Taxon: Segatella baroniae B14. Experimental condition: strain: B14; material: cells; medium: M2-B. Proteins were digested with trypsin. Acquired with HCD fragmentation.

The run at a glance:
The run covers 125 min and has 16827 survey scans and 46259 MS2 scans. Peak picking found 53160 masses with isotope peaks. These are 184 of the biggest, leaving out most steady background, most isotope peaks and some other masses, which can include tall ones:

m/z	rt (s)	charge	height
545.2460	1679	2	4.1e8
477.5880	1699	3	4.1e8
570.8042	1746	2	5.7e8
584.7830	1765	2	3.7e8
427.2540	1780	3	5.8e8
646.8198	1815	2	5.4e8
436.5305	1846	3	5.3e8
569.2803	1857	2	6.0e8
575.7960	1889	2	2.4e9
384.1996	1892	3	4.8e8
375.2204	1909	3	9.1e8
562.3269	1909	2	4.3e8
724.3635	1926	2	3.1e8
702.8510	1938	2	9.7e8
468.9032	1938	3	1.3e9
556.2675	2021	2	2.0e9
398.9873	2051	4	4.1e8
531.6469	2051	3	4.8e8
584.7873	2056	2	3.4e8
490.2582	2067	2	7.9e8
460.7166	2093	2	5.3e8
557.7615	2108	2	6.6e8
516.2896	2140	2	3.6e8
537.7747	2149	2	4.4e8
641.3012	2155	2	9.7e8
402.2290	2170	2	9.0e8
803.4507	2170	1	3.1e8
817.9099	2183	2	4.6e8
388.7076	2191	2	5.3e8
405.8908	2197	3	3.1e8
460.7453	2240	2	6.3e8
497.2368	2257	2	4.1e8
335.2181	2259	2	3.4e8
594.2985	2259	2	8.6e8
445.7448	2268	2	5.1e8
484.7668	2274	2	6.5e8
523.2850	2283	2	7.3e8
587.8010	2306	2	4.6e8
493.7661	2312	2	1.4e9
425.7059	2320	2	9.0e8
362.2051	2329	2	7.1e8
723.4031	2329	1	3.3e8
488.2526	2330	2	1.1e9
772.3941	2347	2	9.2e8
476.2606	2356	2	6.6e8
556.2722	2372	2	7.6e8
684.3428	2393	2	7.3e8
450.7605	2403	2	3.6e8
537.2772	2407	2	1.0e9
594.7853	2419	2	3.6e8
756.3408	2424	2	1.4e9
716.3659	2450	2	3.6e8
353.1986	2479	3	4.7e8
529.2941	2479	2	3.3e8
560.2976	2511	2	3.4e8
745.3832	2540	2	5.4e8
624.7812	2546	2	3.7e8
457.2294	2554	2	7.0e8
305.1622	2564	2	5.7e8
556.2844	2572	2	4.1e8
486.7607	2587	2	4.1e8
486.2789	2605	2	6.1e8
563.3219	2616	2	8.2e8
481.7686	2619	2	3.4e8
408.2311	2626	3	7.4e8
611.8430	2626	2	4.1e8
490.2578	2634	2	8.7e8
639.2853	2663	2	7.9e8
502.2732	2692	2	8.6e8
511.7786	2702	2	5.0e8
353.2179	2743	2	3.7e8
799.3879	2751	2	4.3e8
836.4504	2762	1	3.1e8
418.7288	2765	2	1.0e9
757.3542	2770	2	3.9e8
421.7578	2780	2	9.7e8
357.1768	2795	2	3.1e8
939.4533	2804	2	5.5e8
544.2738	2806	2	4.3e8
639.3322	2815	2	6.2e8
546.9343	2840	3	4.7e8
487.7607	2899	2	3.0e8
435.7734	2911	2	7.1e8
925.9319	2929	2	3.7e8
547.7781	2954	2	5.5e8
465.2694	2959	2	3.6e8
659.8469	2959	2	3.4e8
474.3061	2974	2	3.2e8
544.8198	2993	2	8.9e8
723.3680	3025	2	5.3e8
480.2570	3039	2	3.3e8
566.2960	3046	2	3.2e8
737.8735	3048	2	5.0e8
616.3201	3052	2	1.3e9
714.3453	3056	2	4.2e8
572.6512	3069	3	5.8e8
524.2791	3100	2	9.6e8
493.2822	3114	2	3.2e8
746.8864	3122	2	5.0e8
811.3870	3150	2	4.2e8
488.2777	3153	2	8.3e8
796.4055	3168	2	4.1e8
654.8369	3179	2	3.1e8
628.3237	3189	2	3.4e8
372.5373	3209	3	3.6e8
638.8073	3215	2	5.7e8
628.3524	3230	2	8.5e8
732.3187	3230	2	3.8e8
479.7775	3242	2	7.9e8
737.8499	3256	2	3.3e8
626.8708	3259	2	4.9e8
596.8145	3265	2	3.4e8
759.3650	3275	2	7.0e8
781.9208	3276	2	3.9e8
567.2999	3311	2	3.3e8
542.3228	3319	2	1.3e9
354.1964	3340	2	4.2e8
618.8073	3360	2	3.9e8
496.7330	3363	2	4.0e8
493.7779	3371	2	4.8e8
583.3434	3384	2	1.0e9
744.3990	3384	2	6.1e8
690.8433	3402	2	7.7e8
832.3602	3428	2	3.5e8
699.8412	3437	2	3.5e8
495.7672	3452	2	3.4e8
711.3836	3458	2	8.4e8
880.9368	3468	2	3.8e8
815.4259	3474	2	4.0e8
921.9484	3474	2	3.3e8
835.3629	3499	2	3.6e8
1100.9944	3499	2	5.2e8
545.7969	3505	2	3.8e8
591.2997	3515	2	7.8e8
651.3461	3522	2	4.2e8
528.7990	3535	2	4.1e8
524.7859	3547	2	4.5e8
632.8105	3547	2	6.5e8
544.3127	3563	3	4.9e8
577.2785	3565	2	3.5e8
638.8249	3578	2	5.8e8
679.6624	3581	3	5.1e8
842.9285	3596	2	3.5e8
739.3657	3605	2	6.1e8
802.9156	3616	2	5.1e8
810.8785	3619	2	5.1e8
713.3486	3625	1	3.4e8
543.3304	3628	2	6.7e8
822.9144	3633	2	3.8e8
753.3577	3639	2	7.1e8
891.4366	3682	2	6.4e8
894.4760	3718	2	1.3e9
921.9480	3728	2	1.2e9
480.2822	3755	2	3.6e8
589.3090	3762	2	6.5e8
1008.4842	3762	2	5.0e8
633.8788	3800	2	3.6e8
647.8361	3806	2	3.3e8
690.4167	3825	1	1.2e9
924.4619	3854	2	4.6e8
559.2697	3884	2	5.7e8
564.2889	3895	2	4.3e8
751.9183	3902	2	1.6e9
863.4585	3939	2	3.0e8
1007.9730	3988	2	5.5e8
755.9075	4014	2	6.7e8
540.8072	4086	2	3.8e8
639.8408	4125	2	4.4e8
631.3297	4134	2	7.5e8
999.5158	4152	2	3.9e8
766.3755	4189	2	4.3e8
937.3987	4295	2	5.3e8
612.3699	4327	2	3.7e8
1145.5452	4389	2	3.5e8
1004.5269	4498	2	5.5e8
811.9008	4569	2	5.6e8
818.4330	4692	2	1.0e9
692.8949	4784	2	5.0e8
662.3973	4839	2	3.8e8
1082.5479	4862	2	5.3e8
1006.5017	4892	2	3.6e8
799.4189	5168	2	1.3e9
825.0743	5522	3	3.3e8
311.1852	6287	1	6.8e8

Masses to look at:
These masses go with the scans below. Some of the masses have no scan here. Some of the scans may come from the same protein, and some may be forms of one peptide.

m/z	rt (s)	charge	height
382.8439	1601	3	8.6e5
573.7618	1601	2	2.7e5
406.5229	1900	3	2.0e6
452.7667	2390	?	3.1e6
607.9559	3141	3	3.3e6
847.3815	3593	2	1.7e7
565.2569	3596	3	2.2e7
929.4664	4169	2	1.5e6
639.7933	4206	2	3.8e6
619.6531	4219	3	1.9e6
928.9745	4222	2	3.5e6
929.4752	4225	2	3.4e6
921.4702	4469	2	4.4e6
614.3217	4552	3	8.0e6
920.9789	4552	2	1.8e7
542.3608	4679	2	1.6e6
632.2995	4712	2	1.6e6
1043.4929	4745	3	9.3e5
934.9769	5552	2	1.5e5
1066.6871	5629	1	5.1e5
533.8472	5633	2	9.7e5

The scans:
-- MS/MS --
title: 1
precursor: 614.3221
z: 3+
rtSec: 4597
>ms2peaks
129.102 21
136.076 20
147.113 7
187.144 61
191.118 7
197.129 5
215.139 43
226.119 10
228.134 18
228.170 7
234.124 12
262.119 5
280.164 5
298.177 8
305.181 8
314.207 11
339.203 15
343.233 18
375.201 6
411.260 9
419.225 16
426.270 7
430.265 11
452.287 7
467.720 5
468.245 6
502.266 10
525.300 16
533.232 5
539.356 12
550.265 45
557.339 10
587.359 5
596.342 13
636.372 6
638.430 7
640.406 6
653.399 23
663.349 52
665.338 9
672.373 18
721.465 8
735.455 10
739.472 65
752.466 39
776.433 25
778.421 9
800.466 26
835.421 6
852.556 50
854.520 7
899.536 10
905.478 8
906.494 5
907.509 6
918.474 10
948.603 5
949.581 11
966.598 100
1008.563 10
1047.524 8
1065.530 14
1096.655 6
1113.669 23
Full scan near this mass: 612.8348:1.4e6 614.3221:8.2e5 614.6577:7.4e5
ID: IPQLYYGTEILMNGTK, 0.99
Source protein: Putative glycosyl hydrolase, family 13 (PBR_0338, D8DXY9, Segatella baroniae)
Peak annotations: 147.113 is y1, 305.181 is y3, 419.225 is y4, 550.265 is y5, 663.349 is y6, 776.433 is y7, 905.478 is y8, 339.203 is b3, 452.287 is b4, 1065.530 is b9, 129.102 is y1-H2O, 918.474 is b8-H2O, 1047.524 is b9-H2O, 502.266 is int PQLY, 136.076 is imm. Y

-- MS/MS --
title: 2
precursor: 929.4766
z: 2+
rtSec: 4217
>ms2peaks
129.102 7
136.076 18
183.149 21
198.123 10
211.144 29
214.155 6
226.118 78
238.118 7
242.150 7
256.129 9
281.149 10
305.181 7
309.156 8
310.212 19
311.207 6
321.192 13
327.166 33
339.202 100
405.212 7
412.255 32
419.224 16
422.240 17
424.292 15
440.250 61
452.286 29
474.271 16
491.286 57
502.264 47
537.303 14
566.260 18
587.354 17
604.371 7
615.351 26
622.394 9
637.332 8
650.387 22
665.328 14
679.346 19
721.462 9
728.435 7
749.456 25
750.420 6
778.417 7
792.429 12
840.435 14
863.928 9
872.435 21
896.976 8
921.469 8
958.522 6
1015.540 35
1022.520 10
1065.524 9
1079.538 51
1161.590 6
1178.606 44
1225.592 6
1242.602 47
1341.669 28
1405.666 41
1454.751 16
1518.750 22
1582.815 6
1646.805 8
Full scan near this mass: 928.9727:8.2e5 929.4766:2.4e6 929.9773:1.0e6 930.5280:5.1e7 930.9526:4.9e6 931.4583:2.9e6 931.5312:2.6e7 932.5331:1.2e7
ID: IPQLYYGTEILM(+15.99)NGTK with an M+1 precursor, 0.99
Source protein: Putative glycosyl hydrolase, family 13 (PBR_0338, D8DXY9, Segatella baroniae)
Peak annotations: 305.181 is y3, 419.224 is y4, 566.260 is y5, 679.346 is y6, 792.429 is y7, 921.469 is y8, 1022.520 is y9, 1079.538 is y10, 1242.602 is y11, 1405.666 is y12, 1518.750 is y13, 1646.805 is y14, 872.435 is y15++, 211.144 is b2, 339.202 is b3, 452.286 is b4, 615.351 is b5, 778.417 is b6, 1065.524 is b9, 1178.606 is b10, 129.102 is y1-H2O, 502.264 is y5-CH4SO, 958.522 is y9-CH4SO, 1015.540 is y10-CH4SO, 1341.669 is y12-CH4SO, 1454.751 is y13-CH4SO, 1582.815 is y14-CH4SO, 840.435 is y15-CH4SO++, 863.928 is y15-NH3++, 321.192 is b3-H2O, 1161.590 is b10-NH3, 183.149 is a2, 311.207 is a3, 424.292 is a4, 587.354 is a5, 750.420 is a6, 896.976 is precursor-CH4SO++, 198.123 is int PQ-CO, 214.155 is int QL-CO, 226.118 is int PQ, 242.150 is int QL, 405.212 is int QLY, 665.328 is int PQLYY, 136.076 is imm. Y

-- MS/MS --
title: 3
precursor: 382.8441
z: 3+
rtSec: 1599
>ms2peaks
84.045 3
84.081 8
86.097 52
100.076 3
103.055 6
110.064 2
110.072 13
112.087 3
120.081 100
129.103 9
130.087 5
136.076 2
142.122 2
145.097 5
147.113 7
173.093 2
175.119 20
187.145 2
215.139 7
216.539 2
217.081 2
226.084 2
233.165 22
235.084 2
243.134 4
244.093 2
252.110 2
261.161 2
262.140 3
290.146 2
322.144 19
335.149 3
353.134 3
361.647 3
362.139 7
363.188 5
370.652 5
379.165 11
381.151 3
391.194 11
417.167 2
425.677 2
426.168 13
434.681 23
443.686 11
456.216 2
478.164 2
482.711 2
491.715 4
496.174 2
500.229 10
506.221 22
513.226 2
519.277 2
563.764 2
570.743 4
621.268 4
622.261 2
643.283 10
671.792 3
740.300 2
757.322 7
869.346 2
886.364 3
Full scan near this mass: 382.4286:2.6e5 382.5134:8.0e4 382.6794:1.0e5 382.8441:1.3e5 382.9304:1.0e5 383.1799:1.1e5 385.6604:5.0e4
ID: FIENHDTDR, 0.99
Source protein: Putative glycosyl hydrolase, family 13 (PBR_0338, D8DXY9, Segatella baroniae)
Peak annotations: 175.119 is y1, 290.146 is y2, 391.194 is y3, 506.221 is y4, 643.283 is y5, 322.144 is y5++, 757.322 is y6, 379.165 is y6++, 886.364 is y7, 443.686 is y7++, 500.229 is y8++, 261.161 is b2, 740.300 is y6-NH3, 370.652 is y6-NH3++, 869.346 is y7-NH3, 434.681 is y7-H2O++, 491.715 is y8-NH3++, 233.165 is a2, 215.139 is int IE-CO, 217.081 is int DT, 226.084 is int EN-H2O, 243.134 is int IE, 244.093 is int EN, 252.110 is int NH, 381.151 is int ENH, 84.045 is imm. E-H2O, 86.097 is imm. L/I, 110.072 is imm. H, 112.087 is imm. R-NH3, 120.081 is imm. F

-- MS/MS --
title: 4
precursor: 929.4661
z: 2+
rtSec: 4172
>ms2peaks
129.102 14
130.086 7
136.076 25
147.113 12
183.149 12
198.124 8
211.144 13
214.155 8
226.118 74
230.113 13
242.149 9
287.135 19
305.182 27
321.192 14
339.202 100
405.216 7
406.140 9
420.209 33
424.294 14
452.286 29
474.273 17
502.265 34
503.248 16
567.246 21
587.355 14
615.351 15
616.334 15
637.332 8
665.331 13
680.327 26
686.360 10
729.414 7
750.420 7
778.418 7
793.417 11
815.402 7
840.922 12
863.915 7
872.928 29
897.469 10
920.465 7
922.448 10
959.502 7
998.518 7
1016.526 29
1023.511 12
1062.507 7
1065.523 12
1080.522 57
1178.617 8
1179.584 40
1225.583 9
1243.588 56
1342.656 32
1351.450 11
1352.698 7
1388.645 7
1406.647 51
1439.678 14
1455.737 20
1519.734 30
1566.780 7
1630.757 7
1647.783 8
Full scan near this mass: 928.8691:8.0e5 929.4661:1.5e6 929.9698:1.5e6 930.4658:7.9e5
Against scan 1, this peptide measures about 16.97 Da heavier. Recurring here: that scan's b3, b4, b9, y1 and y3. Moved by the same mass: that scan's y5 to 567.246, y6 to 680.327, y7 to 793.417, y8 to 922.448.
ID: IPQLYYGTEILM(+15.99)N(+0.98)GTK, 0.99
Source protein: Putative glycosyl hydrolase, family 13 (PBR_0338, D8DXY9, Segatella baroniae)
Peak annotations: 147.113 is y1, 305.182 is y3, 420.209 is y4, 567.246 is y5, 680.327 is y6, 793.417 is y7, 922.448 is y8, 1023.511 is y9, 1080.522 is y10, 1243.588 is y11, 1406.647 is y12, 1519.734 is y13, 1647.783 is y14, 872.928 is y15++, 211.144 is b2, 339.202 is b3, 452.286 is b4, 615.351 is b5, 778.418 is b6, 1065.523 is b9, 1178.617 is b10, 129.102 is y1-H2O, 130.086 is y1-NH3, 616.334 is y6-CH4SO, 729.414 is y7-CH4SO, 959.502 is y9-CH4SO, 503.248 is y9-H2O++, 1016.526 is y10-CH4SO, 1062.507 is y10-H2O, 1179.584 is y11-CH4SO, 1225.583 is y11-H2O, 1342.656 is y12-CH4SO, 1388.645 is y12-H2O, 1455.737 is y13-CH4SO, 1630.757 is y14-NH3, 815.402 is y14-H2O++, 840.922 is y15-CH4SO++, 863.915 is y15-H2O++, 321.192 is b3-H2O, 183.149 is a2, 424.294 is a4, 587.355 is a5, 750.420 is a6, 897.469 is precursor-CH4SO++, 920.465 is precursor-H2O++, 198.124 is int PQ-CO, 214.155 is int QL-CO, 226.118 is int PQ, 242.149 is int QL, 405.216 is int QLY, 502.265 is int PQLY, 665.331 is int PQLYY, 136.076 is imm. Y

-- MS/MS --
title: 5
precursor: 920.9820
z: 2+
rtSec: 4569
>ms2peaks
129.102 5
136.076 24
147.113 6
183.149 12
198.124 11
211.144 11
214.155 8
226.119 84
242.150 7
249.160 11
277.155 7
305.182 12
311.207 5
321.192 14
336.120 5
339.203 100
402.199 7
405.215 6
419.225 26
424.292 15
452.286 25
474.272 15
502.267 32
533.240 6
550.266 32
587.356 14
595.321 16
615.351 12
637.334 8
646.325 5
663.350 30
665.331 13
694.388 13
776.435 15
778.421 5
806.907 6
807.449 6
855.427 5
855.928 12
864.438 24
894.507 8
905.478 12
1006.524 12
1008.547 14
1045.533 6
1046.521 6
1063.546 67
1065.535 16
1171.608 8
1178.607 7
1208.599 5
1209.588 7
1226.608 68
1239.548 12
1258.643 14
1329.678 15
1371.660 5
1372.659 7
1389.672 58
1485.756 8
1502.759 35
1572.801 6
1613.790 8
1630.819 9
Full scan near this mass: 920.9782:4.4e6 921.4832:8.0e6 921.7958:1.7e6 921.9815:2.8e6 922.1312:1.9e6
The same neutral mass as scan 1, at another charge and at about the same time. Shared peaks include that scan's b9, y1, y3, y4, y5, y6, y7 and y8.
ID: IPQLYYGTEILMNGTK, 0.99
Source protein: Putative glycosyl hydrolase, family 13 (PBR_0338, D8DXY9, Segatella baroniae)
Peak annotations: 147.113 is y1, 305.182 is y3, 419.225 is y4, 550.266 is y5, 663.350 is y6, 776.435 is y7, 905.478 is y8, 1006.524 is y9, 1063.546 is y10, 1226.608 is y11, 1389.672 is y12, 1502.759 is y13, 1630.819 is y14, 864.438 is y15++, 211.144 is b2, 339.203 is b3, 452.286 is b4, 615.351 is b5, 778.421 is b6, 1065.535 is b9, 1178.607 is b10, 129.102 is y1-H2O, 402.199 is y4-NH3, 533.240 is y5-NH3, 646.325 is y6-NH3, 1045.533 is y10-H2O, 1046.521 is y10-NH3, 1208.599 is y11-H2O, 1209.588 is y11-NH3, 1371.660 is y12-H2O, 1372.659 is y12-NH3, 1613.790 is y14-NH3, 806.907 is y14-H2O++, 855.427 is y15-H2O++, 855.928 is y15-NH3++, 321.192 is b3-H2O, 183.149 is a2, 311.207 is a3, 424.292 is a4, 587.356 is a5, 198.124 is int PQ-CO, 214.155 is int QL-CO, 226.119 is int PQ, 242.150 is int QL, 249.160 is int LY-CO, 277.155 is int LY, 405.215 is int QLY, 502.267 is int PQLY, 665.331 is int PQLYY, 136.076 is imm. Y

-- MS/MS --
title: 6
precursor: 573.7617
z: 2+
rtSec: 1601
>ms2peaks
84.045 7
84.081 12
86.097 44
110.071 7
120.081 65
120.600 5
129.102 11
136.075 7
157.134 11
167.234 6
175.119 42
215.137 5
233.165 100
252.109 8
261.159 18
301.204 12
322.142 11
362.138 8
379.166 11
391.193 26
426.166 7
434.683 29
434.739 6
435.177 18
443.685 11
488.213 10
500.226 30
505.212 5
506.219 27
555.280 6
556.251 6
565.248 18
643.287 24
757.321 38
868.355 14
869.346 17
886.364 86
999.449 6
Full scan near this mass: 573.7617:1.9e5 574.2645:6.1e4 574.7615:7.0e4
Same neutral mass as scan 3, at another charge and at about the same time. The peaks in common include that scan's y4, y5, y5++, y6, y6++, y7, y7++ and y8++.
ID: FIENHDTDR, 0.99
Source protein: Putative glycosyl hydrolase, family 13 (PBR_0338, D8DXY9, Segatella baroniae)
Peak annotations: 175.119 is y1, 391.193 is y3, 506.219 is y4, 643.287 is y5, 322.142 is y5++, 757.321 is y6, 379.166 is y6++, 886.364 is y7, 443.685 is y7++, 999.449 is y8, 500.226 is y8++, 261.159 is b2, 488.213 is y4-H2O, 868.355 is y7-H2O, 869.346 is y7-NH3, 434.683 is y7-H2O++, 435.177 is y7-NH3++, 233.165 is a2, 565.248 is precursor-NH3++, 252.109 is int NH, 84.045 is imm. E-H2O, 86.097 is imm. L/I, 110.071 is imm. H, 120.081 is imm. F

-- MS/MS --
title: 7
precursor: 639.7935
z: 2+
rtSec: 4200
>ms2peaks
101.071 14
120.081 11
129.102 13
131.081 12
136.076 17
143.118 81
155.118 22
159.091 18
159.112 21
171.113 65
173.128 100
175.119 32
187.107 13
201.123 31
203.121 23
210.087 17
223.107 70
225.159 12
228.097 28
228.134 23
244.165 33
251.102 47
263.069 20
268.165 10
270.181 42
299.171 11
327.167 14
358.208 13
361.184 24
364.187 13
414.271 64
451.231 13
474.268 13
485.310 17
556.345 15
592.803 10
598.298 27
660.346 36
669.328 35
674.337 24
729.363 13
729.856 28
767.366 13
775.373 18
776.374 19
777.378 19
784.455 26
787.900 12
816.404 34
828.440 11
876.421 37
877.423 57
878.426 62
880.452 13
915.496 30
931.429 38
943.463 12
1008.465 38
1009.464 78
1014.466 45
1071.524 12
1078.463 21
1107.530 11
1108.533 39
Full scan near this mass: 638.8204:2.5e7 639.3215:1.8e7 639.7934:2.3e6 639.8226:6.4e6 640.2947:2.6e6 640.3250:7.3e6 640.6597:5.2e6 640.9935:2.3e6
ID: TVM(+15.99)DFAFFER, 0.99
Source protein: Putative glycosyl hydrolase, family 13 (PBR_0338, D8DXY9, Segatella baroniae)
Peak annotations: 175.119 is y1, 451.231 is y3, 598.298 is y4, 669.328 is y5, 816.404 is y6, 931.429 is y7, 1078.463 is y8, 201.123 is b2, 1014.466 is y8-CH4SO, 173.128 is a2, 120.081 is imm. F
Probable co-eluting peptide: GIVMTDWIGER [z=2] - 171.113 is b2, 270.181 is b3, 361.184 is y3, 474.268 is y4, 660.346 is y5, 775.373 is y6, 876.421 is y7

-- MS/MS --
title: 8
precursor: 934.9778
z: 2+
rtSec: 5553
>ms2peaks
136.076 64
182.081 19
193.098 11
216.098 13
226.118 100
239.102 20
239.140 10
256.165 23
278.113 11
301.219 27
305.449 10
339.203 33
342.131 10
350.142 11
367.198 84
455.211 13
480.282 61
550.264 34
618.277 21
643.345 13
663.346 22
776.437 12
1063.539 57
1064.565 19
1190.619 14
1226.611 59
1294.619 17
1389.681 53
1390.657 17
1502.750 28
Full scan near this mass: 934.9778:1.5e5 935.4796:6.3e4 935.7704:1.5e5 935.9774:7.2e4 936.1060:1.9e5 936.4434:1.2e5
Against scan 5, the neutral mass is about 27.99 Da heavier. Recurring here: scan 5's y5, y6, y7, y10, y11, y12 and y13. Shifted by that mass: that scan's b2 to 239.140, b3 to 367.198, b4 to 480.282, b5 to 643.345.
ID: (+27.99)-IPQLYYGTEILMNGTK, 0.90
Source protein: Putative glycosyl hydrolase, family 13 (PBR_0338, D8DXY9, Segatella baroniae)
Peak annotations: 550.264 is y5, 663.346 is y6, 776.437 is y7, 1063.539 is y10, 1226.611 is y11, 1389.681 is y12, 1502.750 is y13, 239.140 is b2, 367.198 is b3, 480.282 is b4, 643.345 is b5, 339.203 is a3, 226.118 is int PQ, 136.076 is imm. Y

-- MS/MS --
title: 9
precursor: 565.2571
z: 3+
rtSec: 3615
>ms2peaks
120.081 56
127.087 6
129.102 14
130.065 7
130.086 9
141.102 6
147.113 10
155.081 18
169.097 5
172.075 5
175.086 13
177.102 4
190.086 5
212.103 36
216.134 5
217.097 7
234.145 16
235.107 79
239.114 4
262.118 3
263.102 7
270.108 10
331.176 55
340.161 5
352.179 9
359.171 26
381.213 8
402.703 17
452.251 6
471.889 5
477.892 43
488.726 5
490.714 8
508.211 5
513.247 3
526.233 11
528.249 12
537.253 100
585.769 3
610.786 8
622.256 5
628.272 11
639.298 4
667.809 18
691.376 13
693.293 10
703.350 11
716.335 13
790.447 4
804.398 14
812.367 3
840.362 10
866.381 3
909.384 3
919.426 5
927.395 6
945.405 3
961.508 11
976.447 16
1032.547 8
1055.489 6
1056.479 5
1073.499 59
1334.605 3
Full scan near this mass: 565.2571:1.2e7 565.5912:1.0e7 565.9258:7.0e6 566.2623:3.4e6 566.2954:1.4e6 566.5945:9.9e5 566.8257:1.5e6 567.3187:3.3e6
ID: DFPGGFPGDTHNAFSK, 0.99
Source protein: Putative glycosyl hydrolase, family 13 (PBR_0338, D8DXY9, Segatella baroniae)
Peak annotations: 147.113 is y1, 234.145 is y2, 381.213 is y3, 452.251 is y4, 703.350 is y6, 352.179 is y6++, 804.398 is y7, 402.703 is y7++, 919.426 is y8, 976.447 is y9, 488.726 is y9++, 1073.499 is y10, 537.253 is y10++, 610.786 is y11++, 639.298 is y12++, 1334.605 is y13, 667.809 is y13++, 716.335 is y14++, 477.892 is y14+++, 263.102 is b2, 129.102 is y1-H2O, 130.086 is y1-NH3, 216.134 is y2-H2O, 1055.489 is y10-H2O, 1056.479 is y10-NH3, 528.249 is y10-H2O++, 235.107 is a2, 127.087 is int PG-CO, 155.081 is int PG, 212.103 is int PGG, 239.114 is int TH, 262.118 is int GGF, 270.108 is int PGD, 359.171 is int FPGG, 508.211 is int PGDTH, 513.247 is int PGGFPG, 622.256 is int PGDTHN, 120.081 is imm. F

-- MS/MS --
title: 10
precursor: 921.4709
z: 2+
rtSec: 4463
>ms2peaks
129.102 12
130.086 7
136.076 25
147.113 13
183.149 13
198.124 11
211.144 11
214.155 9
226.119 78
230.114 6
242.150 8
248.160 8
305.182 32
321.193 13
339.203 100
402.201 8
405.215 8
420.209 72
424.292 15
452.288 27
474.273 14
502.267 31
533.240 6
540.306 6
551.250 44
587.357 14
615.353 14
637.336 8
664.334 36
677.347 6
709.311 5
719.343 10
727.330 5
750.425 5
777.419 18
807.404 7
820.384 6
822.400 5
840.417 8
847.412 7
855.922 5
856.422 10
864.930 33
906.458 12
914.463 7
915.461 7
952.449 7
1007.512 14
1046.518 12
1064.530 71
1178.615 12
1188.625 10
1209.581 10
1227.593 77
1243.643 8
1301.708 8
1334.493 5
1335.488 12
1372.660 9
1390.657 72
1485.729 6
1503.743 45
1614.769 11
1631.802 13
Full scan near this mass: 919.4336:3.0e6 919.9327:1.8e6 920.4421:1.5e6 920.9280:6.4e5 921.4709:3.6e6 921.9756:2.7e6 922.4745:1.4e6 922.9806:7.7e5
Relative to scan 5, this peptide measures about 0.98 Da heavier. Recurring here: that scan's b2, b3, b4, b5, b10, y1 and y3. Shifted by that mass: that scan's y4 to 420.209, y5 to 551.250, y6 to 664.334, y7 to 777.419, y8 to 906.458.
ID: IPQLYYGTEILMN(+0.98)GTK, 0.99
Source protein: Putative glycosyl hydrolase, family 13 (PBR_0338, D8DXY9, Segatella baroniae)
Peak annotations: 147.113 is y1, 248.160 is y2, 305.182 is y3, 420.209 is y4, 551.250 is y5, 664.334 is y6, 777.419 is y7, 906.458 is y8, 1007.512 is y9, 1064.530 is y10, 1227.593 is y11, 1390.657 is y12, 1503.743 is y13, 1631.802 is y14, 864.930 is y15++, 211.144 is b2, 339.203 is b3, 452.288 is b4, 615.353 is b5, 1178.615 is b10, 129.102 is y1-H2O, 130.086 is y1-NH3, 402.201 is y4-H2O, 533.240 is y5-H2O, 1046.518 is y10-H2O, 1209.581 is y11-H2O, 1485.729 is y13-H2O, 1614.769 is y14-NH3, 807.404 is y14-H2O++, 855.922 is y15-H2O++, 856.422 is y15-NH3++, 321.193 is b3-H2O, 183.149 is a2, 424.292 is a4, 587.357 is a5, 198.124 is int PQ-CO, 214.155 is int QL-CO, 226.119 is int PQ, 242.150 is int QL, 405.215 is int QLY, 502.267 is int PQLY, 136.076 is imm. Y

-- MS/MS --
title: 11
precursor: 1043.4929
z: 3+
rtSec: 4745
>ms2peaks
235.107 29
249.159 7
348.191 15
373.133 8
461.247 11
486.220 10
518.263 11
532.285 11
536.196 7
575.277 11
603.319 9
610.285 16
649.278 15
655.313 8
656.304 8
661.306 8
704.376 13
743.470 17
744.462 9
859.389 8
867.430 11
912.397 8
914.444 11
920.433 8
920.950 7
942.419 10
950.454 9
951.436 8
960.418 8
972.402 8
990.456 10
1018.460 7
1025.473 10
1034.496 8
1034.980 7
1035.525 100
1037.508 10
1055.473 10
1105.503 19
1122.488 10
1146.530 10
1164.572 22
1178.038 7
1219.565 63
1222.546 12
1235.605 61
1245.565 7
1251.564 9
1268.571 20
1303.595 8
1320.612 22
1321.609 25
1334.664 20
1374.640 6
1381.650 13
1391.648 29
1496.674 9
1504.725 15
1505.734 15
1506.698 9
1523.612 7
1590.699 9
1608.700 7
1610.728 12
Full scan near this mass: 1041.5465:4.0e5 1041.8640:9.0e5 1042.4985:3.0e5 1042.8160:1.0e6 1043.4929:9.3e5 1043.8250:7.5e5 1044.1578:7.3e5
ID: LNEEYPNFNTVGETWVAEPAYTAAWQK, 0.99
Source protein: Putative glycosyl hydrolase, family 13 (PBR_0338, D8DXY9, Segatella baroniae)
Peak annotations: 461.247 is y3, 532.285 is y4, 603.319 is y5, 704.376 is y6, 867.430 is y7, 1035.525 is y9, 518.263 is y9++, 1164.572 is y10, 1235.605 is y11, 1334.664 is y12, 486.220 is b4, 649.278 is b5, 1222.546 is b10, 1321.609 is b11, 1608.700 is b14, 1146.530 is y10-H2O, 1303.595 is b11-H2O, 1590.699 is b14-H2O, 1037.508 is precursor-H2O+++, 373.133 is int NEE, 536.196 is int NEEY, 575.277 is int PAYTAA

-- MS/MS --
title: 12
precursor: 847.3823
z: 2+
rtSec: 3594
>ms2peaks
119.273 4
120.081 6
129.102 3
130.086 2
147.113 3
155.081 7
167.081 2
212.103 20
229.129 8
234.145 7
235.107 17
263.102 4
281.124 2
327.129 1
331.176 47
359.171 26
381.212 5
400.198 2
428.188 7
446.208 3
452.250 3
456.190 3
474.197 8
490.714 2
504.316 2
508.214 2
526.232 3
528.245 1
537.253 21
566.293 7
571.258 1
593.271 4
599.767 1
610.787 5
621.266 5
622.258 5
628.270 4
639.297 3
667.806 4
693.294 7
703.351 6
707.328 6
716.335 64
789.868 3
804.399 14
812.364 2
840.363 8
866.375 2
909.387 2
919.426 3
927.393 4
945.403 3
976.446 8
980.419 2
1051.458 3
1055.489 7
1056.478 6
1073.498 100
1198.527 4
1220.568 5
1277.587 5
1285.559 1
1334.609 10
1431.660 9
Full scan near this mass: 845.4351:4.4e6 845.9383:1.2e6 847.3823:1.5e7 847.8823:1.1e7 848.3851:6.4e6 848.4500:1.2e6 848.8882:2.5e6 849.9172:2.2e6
The same neutral mass as scan 9, at another charge and at about the same time. The peaks in common include that scan's y9, y10, y10++, y11++, y12++, y13, y13++ and y14++.
ID: DFPGGFPGDTHNAFSK, 0.99
Source protein: Putative glycosyl hydrolase, family 13 (PBR_0338, D8DXY9, Segatella baroniae)
Peak annotations: 147.113 is y1, 234.145 is y2, 381.212 is y3, 452.250 is y4, 566.293 is y5, 703.351 is y6, 804.399 is y7, 919.426 is y8, 976.446 is y9, 1073.498 is y10, 537.253 is y10++, 1220.568 is y11, 610.787 is y11++, 1277.587 is y12, 639.297 is y12++, 1334.609 is y13, 667.806 is y13++, 1431.660 is y14, 716.335 is y14++, 789.868 is y15++, 263.102 is b2, 474.197 is b5, 621.266 is b6, 129.102 is y1-H2O, 130.086 is y1-NH3, 1055.489 is y10-H2O, 1056.478 is y10-NH3, 528.245 is y10-H2O++, 707.328 is y14-H2O++, 456.190 is b5-H2O, 235.107 is a2, 593.271 is a6, 155.081 is int PG, 212.103 is int PGG, 359.171 is int FPGG, 508.214 is int PGDTH, 622.258 is int PGDTHN, 120.081 is imm. F

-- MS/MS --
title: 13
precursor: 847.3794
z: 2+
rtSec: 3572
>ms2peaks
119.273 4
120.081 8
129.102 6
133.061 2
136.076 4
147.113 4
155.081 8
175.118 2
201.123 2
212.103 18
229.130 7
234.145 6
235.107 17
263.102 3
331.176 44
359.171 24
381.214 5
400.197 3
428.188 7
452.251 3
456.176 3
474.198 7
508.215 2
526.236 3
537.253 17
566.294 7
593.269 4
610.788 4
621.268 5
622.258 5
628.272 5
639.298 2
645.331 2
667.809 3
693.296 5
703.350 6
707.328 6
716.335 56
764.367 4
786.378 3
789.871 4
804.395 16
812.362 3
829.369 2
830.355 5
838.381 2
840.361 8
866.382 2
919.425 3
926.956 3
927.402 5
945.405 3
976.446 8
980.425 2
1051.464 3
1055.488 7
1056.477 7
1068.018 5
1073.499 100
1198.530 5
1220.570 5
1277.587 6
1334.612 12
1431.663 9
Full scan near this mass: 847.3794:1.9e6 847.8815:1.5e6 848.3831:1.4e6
The same neutral mass as scan 9, in a different charge state. Recurring here: that scan's y9, y10, y10++, y11++, y12++, y13, y13++ and y14++.
ID: DFPGGFPGDTHNAFSK, 0.99
Source protein: Putative glycosyl hydrolase, family 13 (PBR_0338, D8DXY9, Segatella baroniae)
Peak annotations: 147.113 is y1, 234.145 is y2, 381.214 is y3, 452.251 is y4, 566.294 is y5, 703.350 is y6, 804.395 is y7, 919.425 is y8, 976.446 is y9, 1073.499 is y10, 537.253 is y10++, 1220.570 is y11, 610.788 is y11++, 1277.587 is y12, 639.298 is y12++, 1334.612 is y13, 667.809 is y13++, 1431.663 is y14, 716.335 is y14++, 789.871 is y15++, 263.102 is b2, 474.198 is b5, 621.268 is b6, 129.102 is y1-H2O, 1055.488 is y10-H2O, 1056.477 is y10-NH3, 707.328 is y14-H2O++, 235.107 is a2, 593.269 is a6, 838.381 is precursor-H2O++, 155.081 is int PG, 212.103 is int PGG, 359.171 is int FPGG, 508.215 is int PGDTH, 622.258 is int PGDTHN, 120.081 is imm. F

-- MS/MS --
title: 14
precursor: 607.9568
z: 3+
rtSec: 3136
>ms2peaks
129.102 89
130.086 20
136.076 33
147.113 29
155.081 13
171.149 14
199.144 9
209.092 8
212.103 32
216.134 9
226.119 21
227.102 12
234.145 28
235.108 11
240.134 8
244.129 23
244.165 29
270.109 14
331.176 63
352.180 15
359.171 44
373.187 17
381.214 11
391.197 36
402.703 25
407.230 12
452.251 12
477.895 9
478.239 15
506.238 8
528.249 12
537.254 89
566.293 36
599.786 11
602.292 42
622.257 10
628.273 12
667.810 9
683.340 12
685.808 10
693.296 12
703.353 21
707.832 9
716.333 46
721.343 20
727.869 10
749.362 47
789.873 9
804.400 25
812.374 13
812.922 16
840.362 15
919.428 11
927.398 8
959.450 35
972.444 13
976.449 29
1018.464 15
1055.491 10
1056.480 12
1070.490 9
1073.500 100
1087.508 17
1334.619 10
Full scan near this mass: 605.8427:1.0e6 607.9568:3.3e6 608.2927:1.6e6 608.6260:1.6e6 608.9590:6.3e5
Relative to scan 12, this peptide measures about 128.10 Da heavier. Recurring here: that scan's y8, y9, y10, y10++, y13, y13++, y14++ and y15++. Moved by the same mass: that scan's b2 to 391.197 (b3 here), b5 to 602.292 (b6 here), b6 to 749.362 (b7 here).
ID: KDFPGGFPGDTHNAFSK, 0.99
Source protein: Putative glycosyl hydrolase, family 13 (PBR_0338, D8DXY9, Segatella baroniae)
Peak annotations: 147.113 is y1, 234.145 is y2, 381.214 is y3, 452.251 is y4, 566.293 is y5, 703.353 is y6, 352.180 is y6++, 804.400 is y7, 402.703 is y7++, 919.428 is y8, 976.449 is y9, 1073.500 is y10, 537.254 is y10++, 1334.619 is y13, 667.810 is y13++, 716.333 is y14++, 477.895 is y14+++, 789.873 is y15++, 244.129 is b2, 391.197 is b3, 602.292 is b6, 749.362 is b7, 1018.464 is b10, 685.808 is b13++, 129.102 is y1-H2O, 130.086 is y1-NH3, 1055.491 is y10-H2O, 1056.480 is y10-NH3, 226.119 is b2-H2O, 227.102 is b2-NH3, 373.187 is b3-H2O, 528.249 is b5-NH3, 216.134 is a2, 155.081 is int PG, 212.103 is int PGG, 235.108 is int FS, 270.109 is int PGD, 359.171 is int FPGG, 622.257 is int PGDTHN

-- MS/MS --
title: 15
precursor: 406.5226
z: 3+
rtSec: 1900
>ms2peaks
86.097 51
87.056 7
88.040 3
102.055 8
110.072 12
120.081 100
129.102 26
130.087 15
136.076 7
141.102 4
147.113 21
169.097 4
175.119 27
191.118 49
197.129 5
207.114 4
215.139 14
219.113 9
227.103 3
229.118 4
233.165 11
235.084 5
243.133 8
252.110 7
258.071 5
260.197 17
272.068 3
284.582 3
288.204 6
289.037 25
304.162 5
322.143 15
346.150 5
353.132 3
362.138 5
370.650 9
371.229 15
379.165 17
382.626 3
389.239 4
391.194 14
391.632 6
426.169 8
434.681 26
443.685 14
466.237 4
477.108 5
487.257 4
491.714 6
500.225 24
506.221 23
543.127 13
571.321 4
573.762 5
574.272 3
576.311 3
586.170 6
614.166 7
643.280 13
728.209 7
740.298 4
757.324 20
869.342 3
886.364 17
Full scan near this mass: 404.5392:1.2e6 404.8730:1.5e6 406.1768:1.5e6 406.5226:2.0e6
Compared with scan 3, this peptide measures about 71.04 Da heavier. Recurring here: that scan's y4, y5, y5++, y6, y6++, y7, y7++ and y8++.
ID: AFIENHDTDR, 0.99
Source protein: Putative glycosyl hydrolase, family 13 (PBR_0338, D8DXY9, Segatella baroniae)
Peak annotations: 175.119 is y1, 391.194 is y3, 506.221 is y4, 643.280 is y5, 322.143 is y5++, 757.324 is y6, 379.165 is y6++, 886.364 is y7, 443.685 is y7++, 500.225 is y8++, 573.762 is y9++, 219.113 is b2, 740.298 is y6-NH3, 370.650 is y6-NH3++, 869.342 is y7-NH3, 434.681 is y7-H2O++, 491.714 is y8-NH3++, 191.118 is a2, 215.139 is int IE-CO, 243.133 is int IE, 252.110 is int NH, 86.097 is imm. L/I, 87.056 is imm. N, 88.040 is imm. D, 102.055 is imm. E, 110.072 is imm. H, 120.081 is imm. F

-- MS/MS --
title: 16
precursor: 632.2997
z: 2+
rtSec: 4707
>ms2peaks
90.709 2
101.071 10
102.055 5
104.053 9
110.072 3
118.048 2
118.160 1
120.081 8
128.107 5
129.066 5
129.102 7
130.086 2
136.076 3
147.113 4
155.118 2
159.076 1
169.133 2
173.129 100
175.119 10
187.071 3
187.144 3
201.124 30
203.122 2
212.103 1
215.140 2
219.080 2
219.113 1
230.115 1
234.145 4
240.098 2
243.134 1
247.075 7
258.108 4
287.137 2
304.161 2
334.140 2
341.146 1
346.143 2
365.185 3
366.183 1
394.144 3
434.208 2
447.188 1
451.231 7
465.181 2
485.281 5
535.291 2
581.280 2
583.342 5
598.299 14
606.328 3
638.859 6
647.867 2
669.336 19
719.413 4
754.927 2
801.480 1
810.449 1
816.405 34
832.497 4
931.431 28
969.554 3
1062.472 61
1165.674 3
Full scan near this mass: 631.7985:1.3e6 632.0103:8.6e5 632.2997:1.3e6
ID: TVMDFAFFER with an M+1 precursor, 0.99
Source protein: Putative glycosyl hydrolase, family 13 (PBR_0338, D8DXY9, Segatella baroniae)
Peak annotations: 175.119 is y1, 304.161 is y2, 451.231 is y3, 598.299 is y4, 669.336 is y5, 816.405 is y6, 931.431 is y7, 1062.472 is y8, 201.124 is b2, 447.188 is b4, 287.137 is y2-NH3, 434.208 is y3-NH3, 173.129 is a2, 219.080 is int MD-CO, 219.113 is int FA, 247.075 is int MD, 334.140 is int DFA, 346.143 is int VMD, 366.183 is int FAF, 394.144 is int MDF, 465.181 is int MDFA, 102.055 is imm. E, 104.053 is imm. M, 120.081 is imm. F

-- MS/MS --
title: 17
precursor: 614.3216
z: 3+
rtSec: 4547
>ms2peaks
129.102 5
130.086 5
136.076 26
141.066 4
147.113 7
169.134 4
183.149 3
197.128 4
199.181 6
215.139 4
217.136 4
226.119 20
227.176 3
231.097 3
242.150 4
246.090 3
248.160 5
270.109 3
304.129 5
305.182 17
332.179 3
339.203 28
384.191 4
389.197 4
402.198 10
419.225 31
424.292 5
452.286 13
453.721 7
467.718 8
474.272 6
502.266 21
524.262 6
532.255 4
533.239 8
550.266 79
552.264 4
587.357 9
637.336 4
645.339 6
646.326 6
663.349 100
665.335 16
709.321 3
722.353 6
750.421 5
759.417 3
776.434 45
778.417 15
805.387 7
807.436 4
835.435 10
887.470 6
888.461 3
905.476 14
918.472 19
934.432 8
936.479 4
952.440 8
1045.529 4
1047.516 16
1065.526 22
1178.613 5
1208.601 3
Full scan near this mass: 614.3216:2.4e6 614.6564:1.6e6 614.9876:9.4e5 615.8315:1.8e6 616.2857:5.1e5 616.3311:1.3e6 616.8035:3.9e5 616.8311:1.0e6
Same precursor as scan 1. Recurring here: that scan's b9, y1, y3, y4, y5, y6, y7 and y8.
ID: IPQLYYGTEILMNGTK, 0.99
Source protein: Putative glycosyl hydrolase, family 13 (PBR_0338, D8DXY9, Segatella baroniae)
Peak annotations: 147.113 is y1, 248.160 is y2, 305.182 is y3, 419.225 is y4, 550.266 is y5, 663.349 is y6, 332.179 is y6++, 776.434 is y7, 905.476 is y8, 339.203 is b3, 452.286 is b4, 778.417 is b6, 835.435 is b7, 936.479 is b8, 1065.526 is b9, 1178.613 is b10, 129.102 is y1-H2O, 130.086 is y1-NH3, 402.198 is y4-NH3, 532.255 is y5-H2O, 533.239 is y5-NH3, 645.339 is y6-H2O, 646.326 is y6-NH3, 887.470 is y8-H2O, 1045.529 is y10-H2O, 1208.601 is y11-H2O, 918.472 is b8-H2O, 1047.516 is b9-H2O, 183.149 is a2, 424.292 is a4, 750.421 is a6, 807.436 is a7, 199.181 is int IL-CO, 226.119 is int PQ, 227.176 is int IL, 231.097 is int TE, 242.150 is int QL, 246.090 is int MN, 502.266 is int PQLY, 722.353 is int PQLYYG, 136.076 is imm. Y

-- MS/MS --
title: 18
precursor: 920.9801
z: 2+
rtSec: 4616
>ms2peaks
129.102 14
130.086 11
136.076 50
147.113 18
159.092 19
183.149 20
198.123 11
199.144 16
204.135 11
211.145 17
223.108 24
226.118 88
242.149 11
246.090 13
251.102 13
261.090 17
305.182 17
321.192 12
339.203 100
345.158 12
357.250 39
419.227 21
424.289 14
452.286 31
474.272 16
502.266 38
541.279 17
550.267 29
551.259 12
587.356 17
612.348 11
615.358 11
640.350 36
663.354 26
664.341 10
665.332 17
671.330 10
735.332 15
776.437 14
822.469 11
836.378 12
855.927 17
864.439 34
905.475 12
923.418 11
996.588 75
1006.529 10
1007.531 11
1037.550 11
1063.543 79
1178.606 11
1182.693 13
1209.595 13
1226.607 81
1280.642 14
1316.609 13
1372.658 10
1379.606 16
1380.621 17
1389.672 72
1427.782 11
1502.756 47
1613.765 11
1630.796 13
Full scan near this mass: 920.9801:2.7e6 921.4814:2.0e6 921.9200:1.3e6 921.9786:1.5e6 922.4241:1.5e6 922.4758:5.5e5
Same neutral mass as scan 1, at another charge and at about the same time. Recurring here: that scan's b4, y1, y3, y4, y5, y6, y7 and y8.
ID: IPQLYYGTEILMNGTK, 0.99
Source protein: Putative glycosyl hydrolase, family 13 (PBR_0338, D8DXY9, Segatella baroniae)
Peak annotations: 147.113 is y1, 305.182 is y3, 419.227 is y4, 550.267 is y5, 663.354 is y6, 776.437 is y7, 905.475 is y8, 1006.529 is y9, 1063.543 is y10, 1226.607 is y11, 1389.672 is y12, 1502.756 is y13, 1630.796 is y14, 864.439 is y15++, 211.145 is b2, 339.203 is b3, 452.286 is b4, 615.358 is b5, 1178.606 is b10, 129.102 is y1-H2O, 130.086 is y1-NH3, 1209.595 is y11-NH3, 1372.658 is y12-NH3, 855.927 is y15-NH3++, 321.192 is b3-H2O, 183.149 is a2, 424.289 is a4, 587.356 is a5, 198.123 is int PQ-CO, 226.118 is int PQ, 242.149 is int QL, 246.090 is int MN, 502.266 is int PQLY, 665.332 is int PQLYY, 136.076 is imm. Y, 1007.531 is y9 isotope

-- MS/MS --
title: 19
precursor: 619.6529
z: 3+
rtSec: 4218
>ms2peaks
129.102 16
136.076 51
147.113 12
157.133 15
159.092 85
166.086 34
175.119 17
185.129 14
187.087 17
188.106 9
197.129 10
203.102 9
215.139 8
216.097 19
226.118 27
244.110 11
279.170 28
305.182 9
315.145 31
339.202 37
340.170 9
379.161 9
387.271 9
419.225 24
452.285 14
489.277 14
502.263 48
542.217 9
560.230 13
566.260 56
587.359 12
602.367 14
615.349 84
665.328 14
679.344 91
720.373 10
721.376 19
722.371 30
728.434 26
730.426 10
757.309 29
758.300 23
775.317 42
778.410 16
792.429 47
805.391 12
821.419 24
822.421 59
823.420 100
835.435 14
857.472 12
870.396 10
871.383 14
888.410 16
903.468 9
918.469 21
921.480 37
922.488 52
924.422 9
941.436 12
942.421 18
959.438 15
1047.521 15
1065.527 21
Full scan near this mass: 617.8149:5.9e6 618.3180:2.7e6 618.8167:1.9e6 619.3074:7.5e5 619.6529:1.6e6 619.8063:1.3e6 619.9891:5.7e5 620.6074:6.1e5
Against scan 4, this peptide measures about 0.98 Da lighter. The peaks in common include scan 4's b3, b4, b5, b6, b9, y1 and y3. Shifted by that mass: scan 4's y4 to 419.225, y5 to 566.260, y6 to 679.344, y7 to 792.429.
ID: IPQLYYGTEILM(+15.99)NGTK, 0.98
Source protein: Putative glycosyl hydrolase, family 13 (PBR_0338, D8DXY9, Segatella baroniae)
Peak annotations: 147.113 is y1, 305.182 is y3, 419.225 is y4, 566.260 is y5, 679.344 is y6, 792.429 is y7, 339.202 is b3, 452.285 is b4, 615.349 is b5, 778.410 is b6, 835.435 is b7, 1065.527 is b9, 129.102 is y1-H2O, 502.263 is y5-CH4SO, 728.434 is y7-CH4SO, 857.472 is y8-CH4SO, 903.468 is y8-H2O, 918.469 is b8-H2O, 1047.521 is b9-H2O, 587.359 is a5, 665.328 is int PQLYY, 136.076 is imm. Y

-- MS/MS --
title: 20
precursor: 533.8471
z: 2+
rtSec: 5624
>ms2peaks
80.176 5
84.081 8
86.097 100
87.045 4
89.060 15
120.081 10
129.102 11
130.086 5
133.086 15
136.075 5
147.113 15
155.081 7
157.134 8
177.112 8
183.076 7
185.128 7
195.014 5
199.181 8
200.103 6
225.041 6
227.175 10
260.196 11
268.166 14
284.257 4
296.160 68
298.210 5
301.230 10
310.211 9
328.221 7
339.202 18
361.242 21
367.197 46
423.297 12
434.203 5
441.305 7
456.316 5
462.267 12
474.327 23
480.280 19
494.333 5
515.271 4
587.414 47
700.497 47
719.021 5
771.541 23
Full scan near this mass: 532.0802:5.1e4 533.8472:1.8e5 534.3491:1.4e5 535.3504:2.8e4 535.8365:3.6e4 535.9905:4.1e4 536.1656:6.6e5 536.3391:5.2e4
ID: (-17.03)-QALALLLTIK, 0.99
Source protein: Putative glycosyl hydrolase, family 13 (PBR_0338, D8DXY9, Segatella baroniae)
Peak annotations: 147.113 is y1, 260.196 is y2, 361.242 is y3, 474.327 is y4, 587.414 is y5, 700.497 is y6, 771.541 is y7, 183.076 is b2, 296.160 is b3, 367.197 is b4, 480.280 is b5, 129.102 is y1-H2O, 130.086 is y1-NH3, 456.316 is y4-H2O, 462.267 is b5-H2O, 155.081 is a2, 268.166 is a3, 339.202 is a4, 157.134 is int AL-CO, 185.128 is int AL, 199.181 is int LL-CO, 227.175 is int LL, 298.210 is int LAL, 310.211 is int LLT-H2O, 328.221 is int LLT, 441.305 is int LLLT, 84.081 is imm. K-NH3, 86.097 is imm. L/I

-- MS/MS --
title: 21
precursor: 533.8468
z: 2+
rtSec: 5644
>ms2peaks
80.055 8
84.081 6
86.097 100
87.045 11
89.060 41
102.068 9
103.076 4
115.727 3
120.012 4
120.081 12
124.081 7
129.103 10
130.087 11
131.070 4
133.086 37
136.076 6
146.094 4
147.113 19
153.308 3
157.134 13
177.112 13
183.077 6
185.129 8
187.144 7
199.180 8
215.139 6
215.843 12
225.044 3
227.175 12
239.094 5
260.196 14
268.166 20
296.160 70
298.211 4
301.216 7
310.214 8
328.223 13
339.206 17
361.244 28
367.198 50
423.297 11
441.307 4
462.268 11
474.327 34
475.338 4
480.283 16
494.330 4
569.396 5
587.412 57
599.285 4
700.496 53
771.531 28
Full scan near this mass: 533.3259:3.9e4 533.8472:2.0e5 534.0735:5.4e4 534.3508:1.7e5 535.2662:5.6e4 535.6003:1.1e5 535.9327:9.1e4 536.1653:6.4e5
The same precursor as scan 20 and at about the same time. Shared peaks include scan 20's b5, y1, y2, y3, y4, y5, y6 and y7.
ID: (-17.03)-QALALLLTIK, 0.99
Source protein: Putative glycosyl hydrolase, family 13 (PBR_0338, D8DXY9, Segatella baroniae)
Peak annotations: 147.113 is y1, 260.196 is y2, 361.244 is y3, 474.327 is y4, 587.412 is y5, 700.496 is y6, 771.531 is y7, 183.077 is b2, 296.160 is b3, 367.198 is b4, 480.283 is b5, 129.103 is y1-H2O, 130.087 is y1-NH3, 569.396 is y5-H2O, 462.268 is b5-H2O, 268.166 is a3, 157.134 is int AL-CO, 185.129 is int AL, 187.144 is int LT-CO, 199.180 is int LL-CO, 215.139 is int LT, 227.175 is int LL, 298.211 is int LAL, 310.214 is int LLT-H2O, 328.223 is int LLT, 441.307 is int LLLT, 84.081 is imm. K-NH3, 86.097 is imm. L/I

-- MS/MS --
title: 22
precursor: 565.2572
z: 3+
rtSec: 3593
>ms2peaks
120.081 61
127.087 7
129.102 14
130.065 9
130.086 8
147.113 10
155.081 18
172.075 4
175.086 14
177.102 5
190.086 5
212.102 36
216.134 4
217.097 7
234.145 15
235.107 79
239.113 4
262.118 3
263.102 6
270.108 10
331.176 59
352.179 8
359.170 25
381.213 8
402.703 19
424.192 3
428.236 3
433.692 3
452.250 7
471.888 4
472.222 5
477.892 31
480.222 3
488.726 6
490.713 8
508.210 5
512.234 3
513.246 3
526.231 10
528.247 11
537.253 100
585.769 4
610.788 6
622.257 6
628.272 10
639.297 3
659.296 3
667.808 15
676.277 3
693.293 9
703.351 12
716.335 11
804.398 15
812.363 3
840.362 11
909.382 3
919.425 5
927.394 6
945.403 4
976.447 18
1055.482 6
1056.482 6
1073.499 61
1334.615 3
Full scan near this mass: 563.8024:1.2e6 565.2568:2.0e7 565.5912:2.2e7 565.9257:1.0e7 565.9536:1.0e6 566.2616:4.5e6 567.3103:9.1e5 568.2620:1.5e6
The same neutral mass as scan 12, at another charge and at about the same time. Shared peaks include that scan's y9, y10, y10++, y11++, y12++, y13, y13++ and y14++.
ID: DFPGGFPGDTHNAFSK, 0.99
Source protein: Putative glycosyl hydrolase, family 13 (PBR_0338, D8DXY9, Segatella baroniae)
Peak annotations: 147.113 is y1, 234.145 is y2, 381.213 is y3, 452.250 is y4, 703.351 is y6, 352.179 is y6++, 804.398 is y7, 402.703 is y7++, 919.425 is y8, 976.447 is y9, 488.726 is y9++, 1073.499 is y10, 537.253 is y10++, 610.788 is y11++, 639.297 is y12++, 1334.615 is y13, 667.808 is y13++, 716.335 is y14++, 477.892 is y14+++, 263.102 is b2, 129.102 is y1-H2O, 130.086 is y1-NH3, 216.134 is y2-H2O, 1055.482 is y10-H2O, 1056.482 is y10-NH3, 528.247 is y10-H2O++, 659.296 is y13-NH3++, 235.107 is a2, 127.087 is int PG-CO, 155.081 is int PG, 212.102 is int PGG, 239.113 is int TH, 262.118 is int GGF, 270.108 is int PGD, 359.170 is int FPGG, 424.192 is int THNA, 508.210 is int PGDTH, 513.246 is int PGGFPG, 622.257 is int PGDTHN, 120.081 is imm. F

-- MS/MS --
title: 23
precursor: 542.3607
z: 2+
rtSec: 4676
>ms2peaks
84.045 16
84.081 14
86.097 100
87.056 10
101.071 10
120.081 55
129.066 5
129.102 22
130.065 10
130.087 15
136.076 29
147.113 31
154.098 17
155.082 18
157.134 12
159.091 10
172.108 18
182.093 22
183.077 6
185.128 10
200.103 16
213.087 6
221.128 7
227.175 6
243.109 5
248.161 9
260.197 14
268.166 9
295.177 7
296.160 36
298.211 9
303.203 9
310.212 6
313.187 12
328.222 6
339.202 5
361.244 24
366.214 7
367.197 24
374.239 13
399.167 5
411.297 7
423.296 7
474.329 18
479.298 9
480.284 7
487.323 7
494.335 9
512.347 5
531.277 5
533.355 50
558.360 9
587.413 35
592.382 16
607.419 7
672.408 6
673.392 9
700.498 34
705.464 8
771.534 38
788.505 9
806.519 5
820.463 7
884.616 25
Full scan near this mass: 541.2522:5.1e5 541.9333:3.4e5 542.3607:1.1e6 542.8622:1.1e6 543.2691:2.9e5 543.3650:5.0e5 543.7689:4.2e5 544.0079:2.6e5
Relative to scan 20, this peptide measures about 17.03 Da heavier. Recurring here: that scan's y1, y2, y3, y4, y5, y6 and y7. Moved by the same mass: scan 20's b2 to 200.103, b3 to 313.187.
ID: QALALLLTIK, 0.99
Source protein: Putative glycosyl hydrolase, family 13 (PBR_0338, D8DXY9, Segatella baroniae)
Peak annotations: 147.113 is y1, 260.197 is y2, 361.244 is y3, 474.329 is y4, 587.413 is y5, 700.498 is y6, 771.534 is y7, 884.616 is y8, 200.103 is b2, 313.187 is b3, 129.102 is y1-H2O, 130.087 is y1-NH3, 182.093 is b2-H2O, 183.077 is b2-NH3, 295.177 is b3-H2O, 296.160 is b3-NH3, 366.214 is b4-H2O, 367.197 is b4-NH3, 479.298 is b5-H2O, 480.284 is b5-NH3, 592.382 is b6-H2O, 705.464 is b7-H2O, 806.519 is b8-H2O, 101.071 is a1, 172.108 is a2, 533.355 is precursor-H2O++, 157.134 is int AL-CO, 185.128 is int AL, 227.175 is int LL, 298.211 is int LAL, 310.212 is int LLT-H2O, 328.222 is int LLT, 411.297 is int LALL, 84.045 is imm. Q-NH3, 84.081 is imm. K-NH3, 86.097 is imm. L/I

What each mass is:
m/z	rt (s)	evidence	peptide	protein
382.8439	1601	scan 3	FIENHDTDR	Putative glycosyl hydrolase, family 13 (D8DXY9)
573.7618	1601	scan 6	FIENHDTDR	Putative glycosyl hydrolase, family 13 (D8DXY9)
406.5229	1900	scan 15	AFIENHDTDR	Putative glycosyl hydrolase, family 13 (D8DXY9)
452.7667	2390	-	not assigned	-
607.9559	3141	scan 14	KDFPGGFPGDTHNAFSK	Putative glycosyl hydrolase, family 13 (D8DXY9)
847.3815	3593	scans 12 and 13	DFPGGFPGDTHNAFSK	Putative glycosyl hydrolase, family 13 (D8DXY9)
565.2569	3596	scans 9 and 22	DFPGGFPGDTHNAFSK	Putative glycosyl hydrolase, family 13 (D8DXY9)
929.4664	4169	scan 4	IPQLYYGTEILM(+15.99)N(+0.98)GTK	Putative glycosyl hydrolase, family 13 (D8DXY9)
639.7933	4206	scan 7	TVM(+15.99)DFAFFER	Putative glycosyl hydrolase, family 13 (D8DXY9)
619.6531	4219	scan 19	IPQLYYGTEILM(+15.99)NGTK	Putative glycosyl hydrolase, family 13 (D8DXY9)
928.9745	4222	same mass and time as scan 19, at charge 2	IPQLYYGTEILM(+15.99)NGTK	Putative glycosyl hydrolase, family 13 (D8DXY9)
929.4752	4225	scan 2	IPQLYYGTEILM(+15.99)NGTK with an M+1 precursor	Putative glycosyl hydrolase, family 13 (D8DXY9)
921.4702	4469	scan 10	IPQLYYGTEILMN(+0.98)GTK	Putative glycosyl hydrolase, family 13 (D8DXY9)
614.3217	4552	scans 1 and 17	IPQLYYGTEILMNGTK	Putative glycosyl hydrolase, family 13 (D8DXY9)
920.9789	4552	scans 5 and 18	IPQLYYGTEILMNGTK	Putative glycosyl hydrolase, family 13 (D8DXY9)
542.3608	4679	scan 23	QALALLLTIK	Putative glycosyl hydrolase, family 13 (D8DXY9)
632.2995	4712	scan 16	TVMDFAFFER with an M+1 precursor	Putative glycosyl hydrolase, family 13 (D8DXY9)
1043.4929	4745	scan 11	LNEEYPNFNTVGETWVAEPAYTAAWQK	Putative glycosyl hydrolase, family 13 (D8DXY9)
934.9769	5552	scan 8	(+27.99)-IPQLYYGTEILMNGTK	Putative glycosyl hydrolase, family 13 (D8DXY9)
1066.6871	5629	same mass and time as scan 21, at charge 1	(-17.03)-QALALLLTIK	Putative glycosyl hydrolase, family 13 (D8DXY9)
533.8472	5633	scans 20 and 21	(-17.03)-QALALLLTIK	Putative glycosyl hydrolase, family 13 (D8DXY9)

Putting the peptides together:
- Scans 1, 2, 3, 4, 5, 6, 7, 8, 9, 10, 11, 12, 13, 14, 15, 16, 17, 18, 19, 20, 21, 22 and 23: 8 peptides of Putative glycosyl hydrolase, family 13 (PBR_0338, D8DXY9, Segatella baroniae). These scans cover residues 370-396, 409-418, 455-464, 477-486, 488-503 and 512-528 of its 637 residues.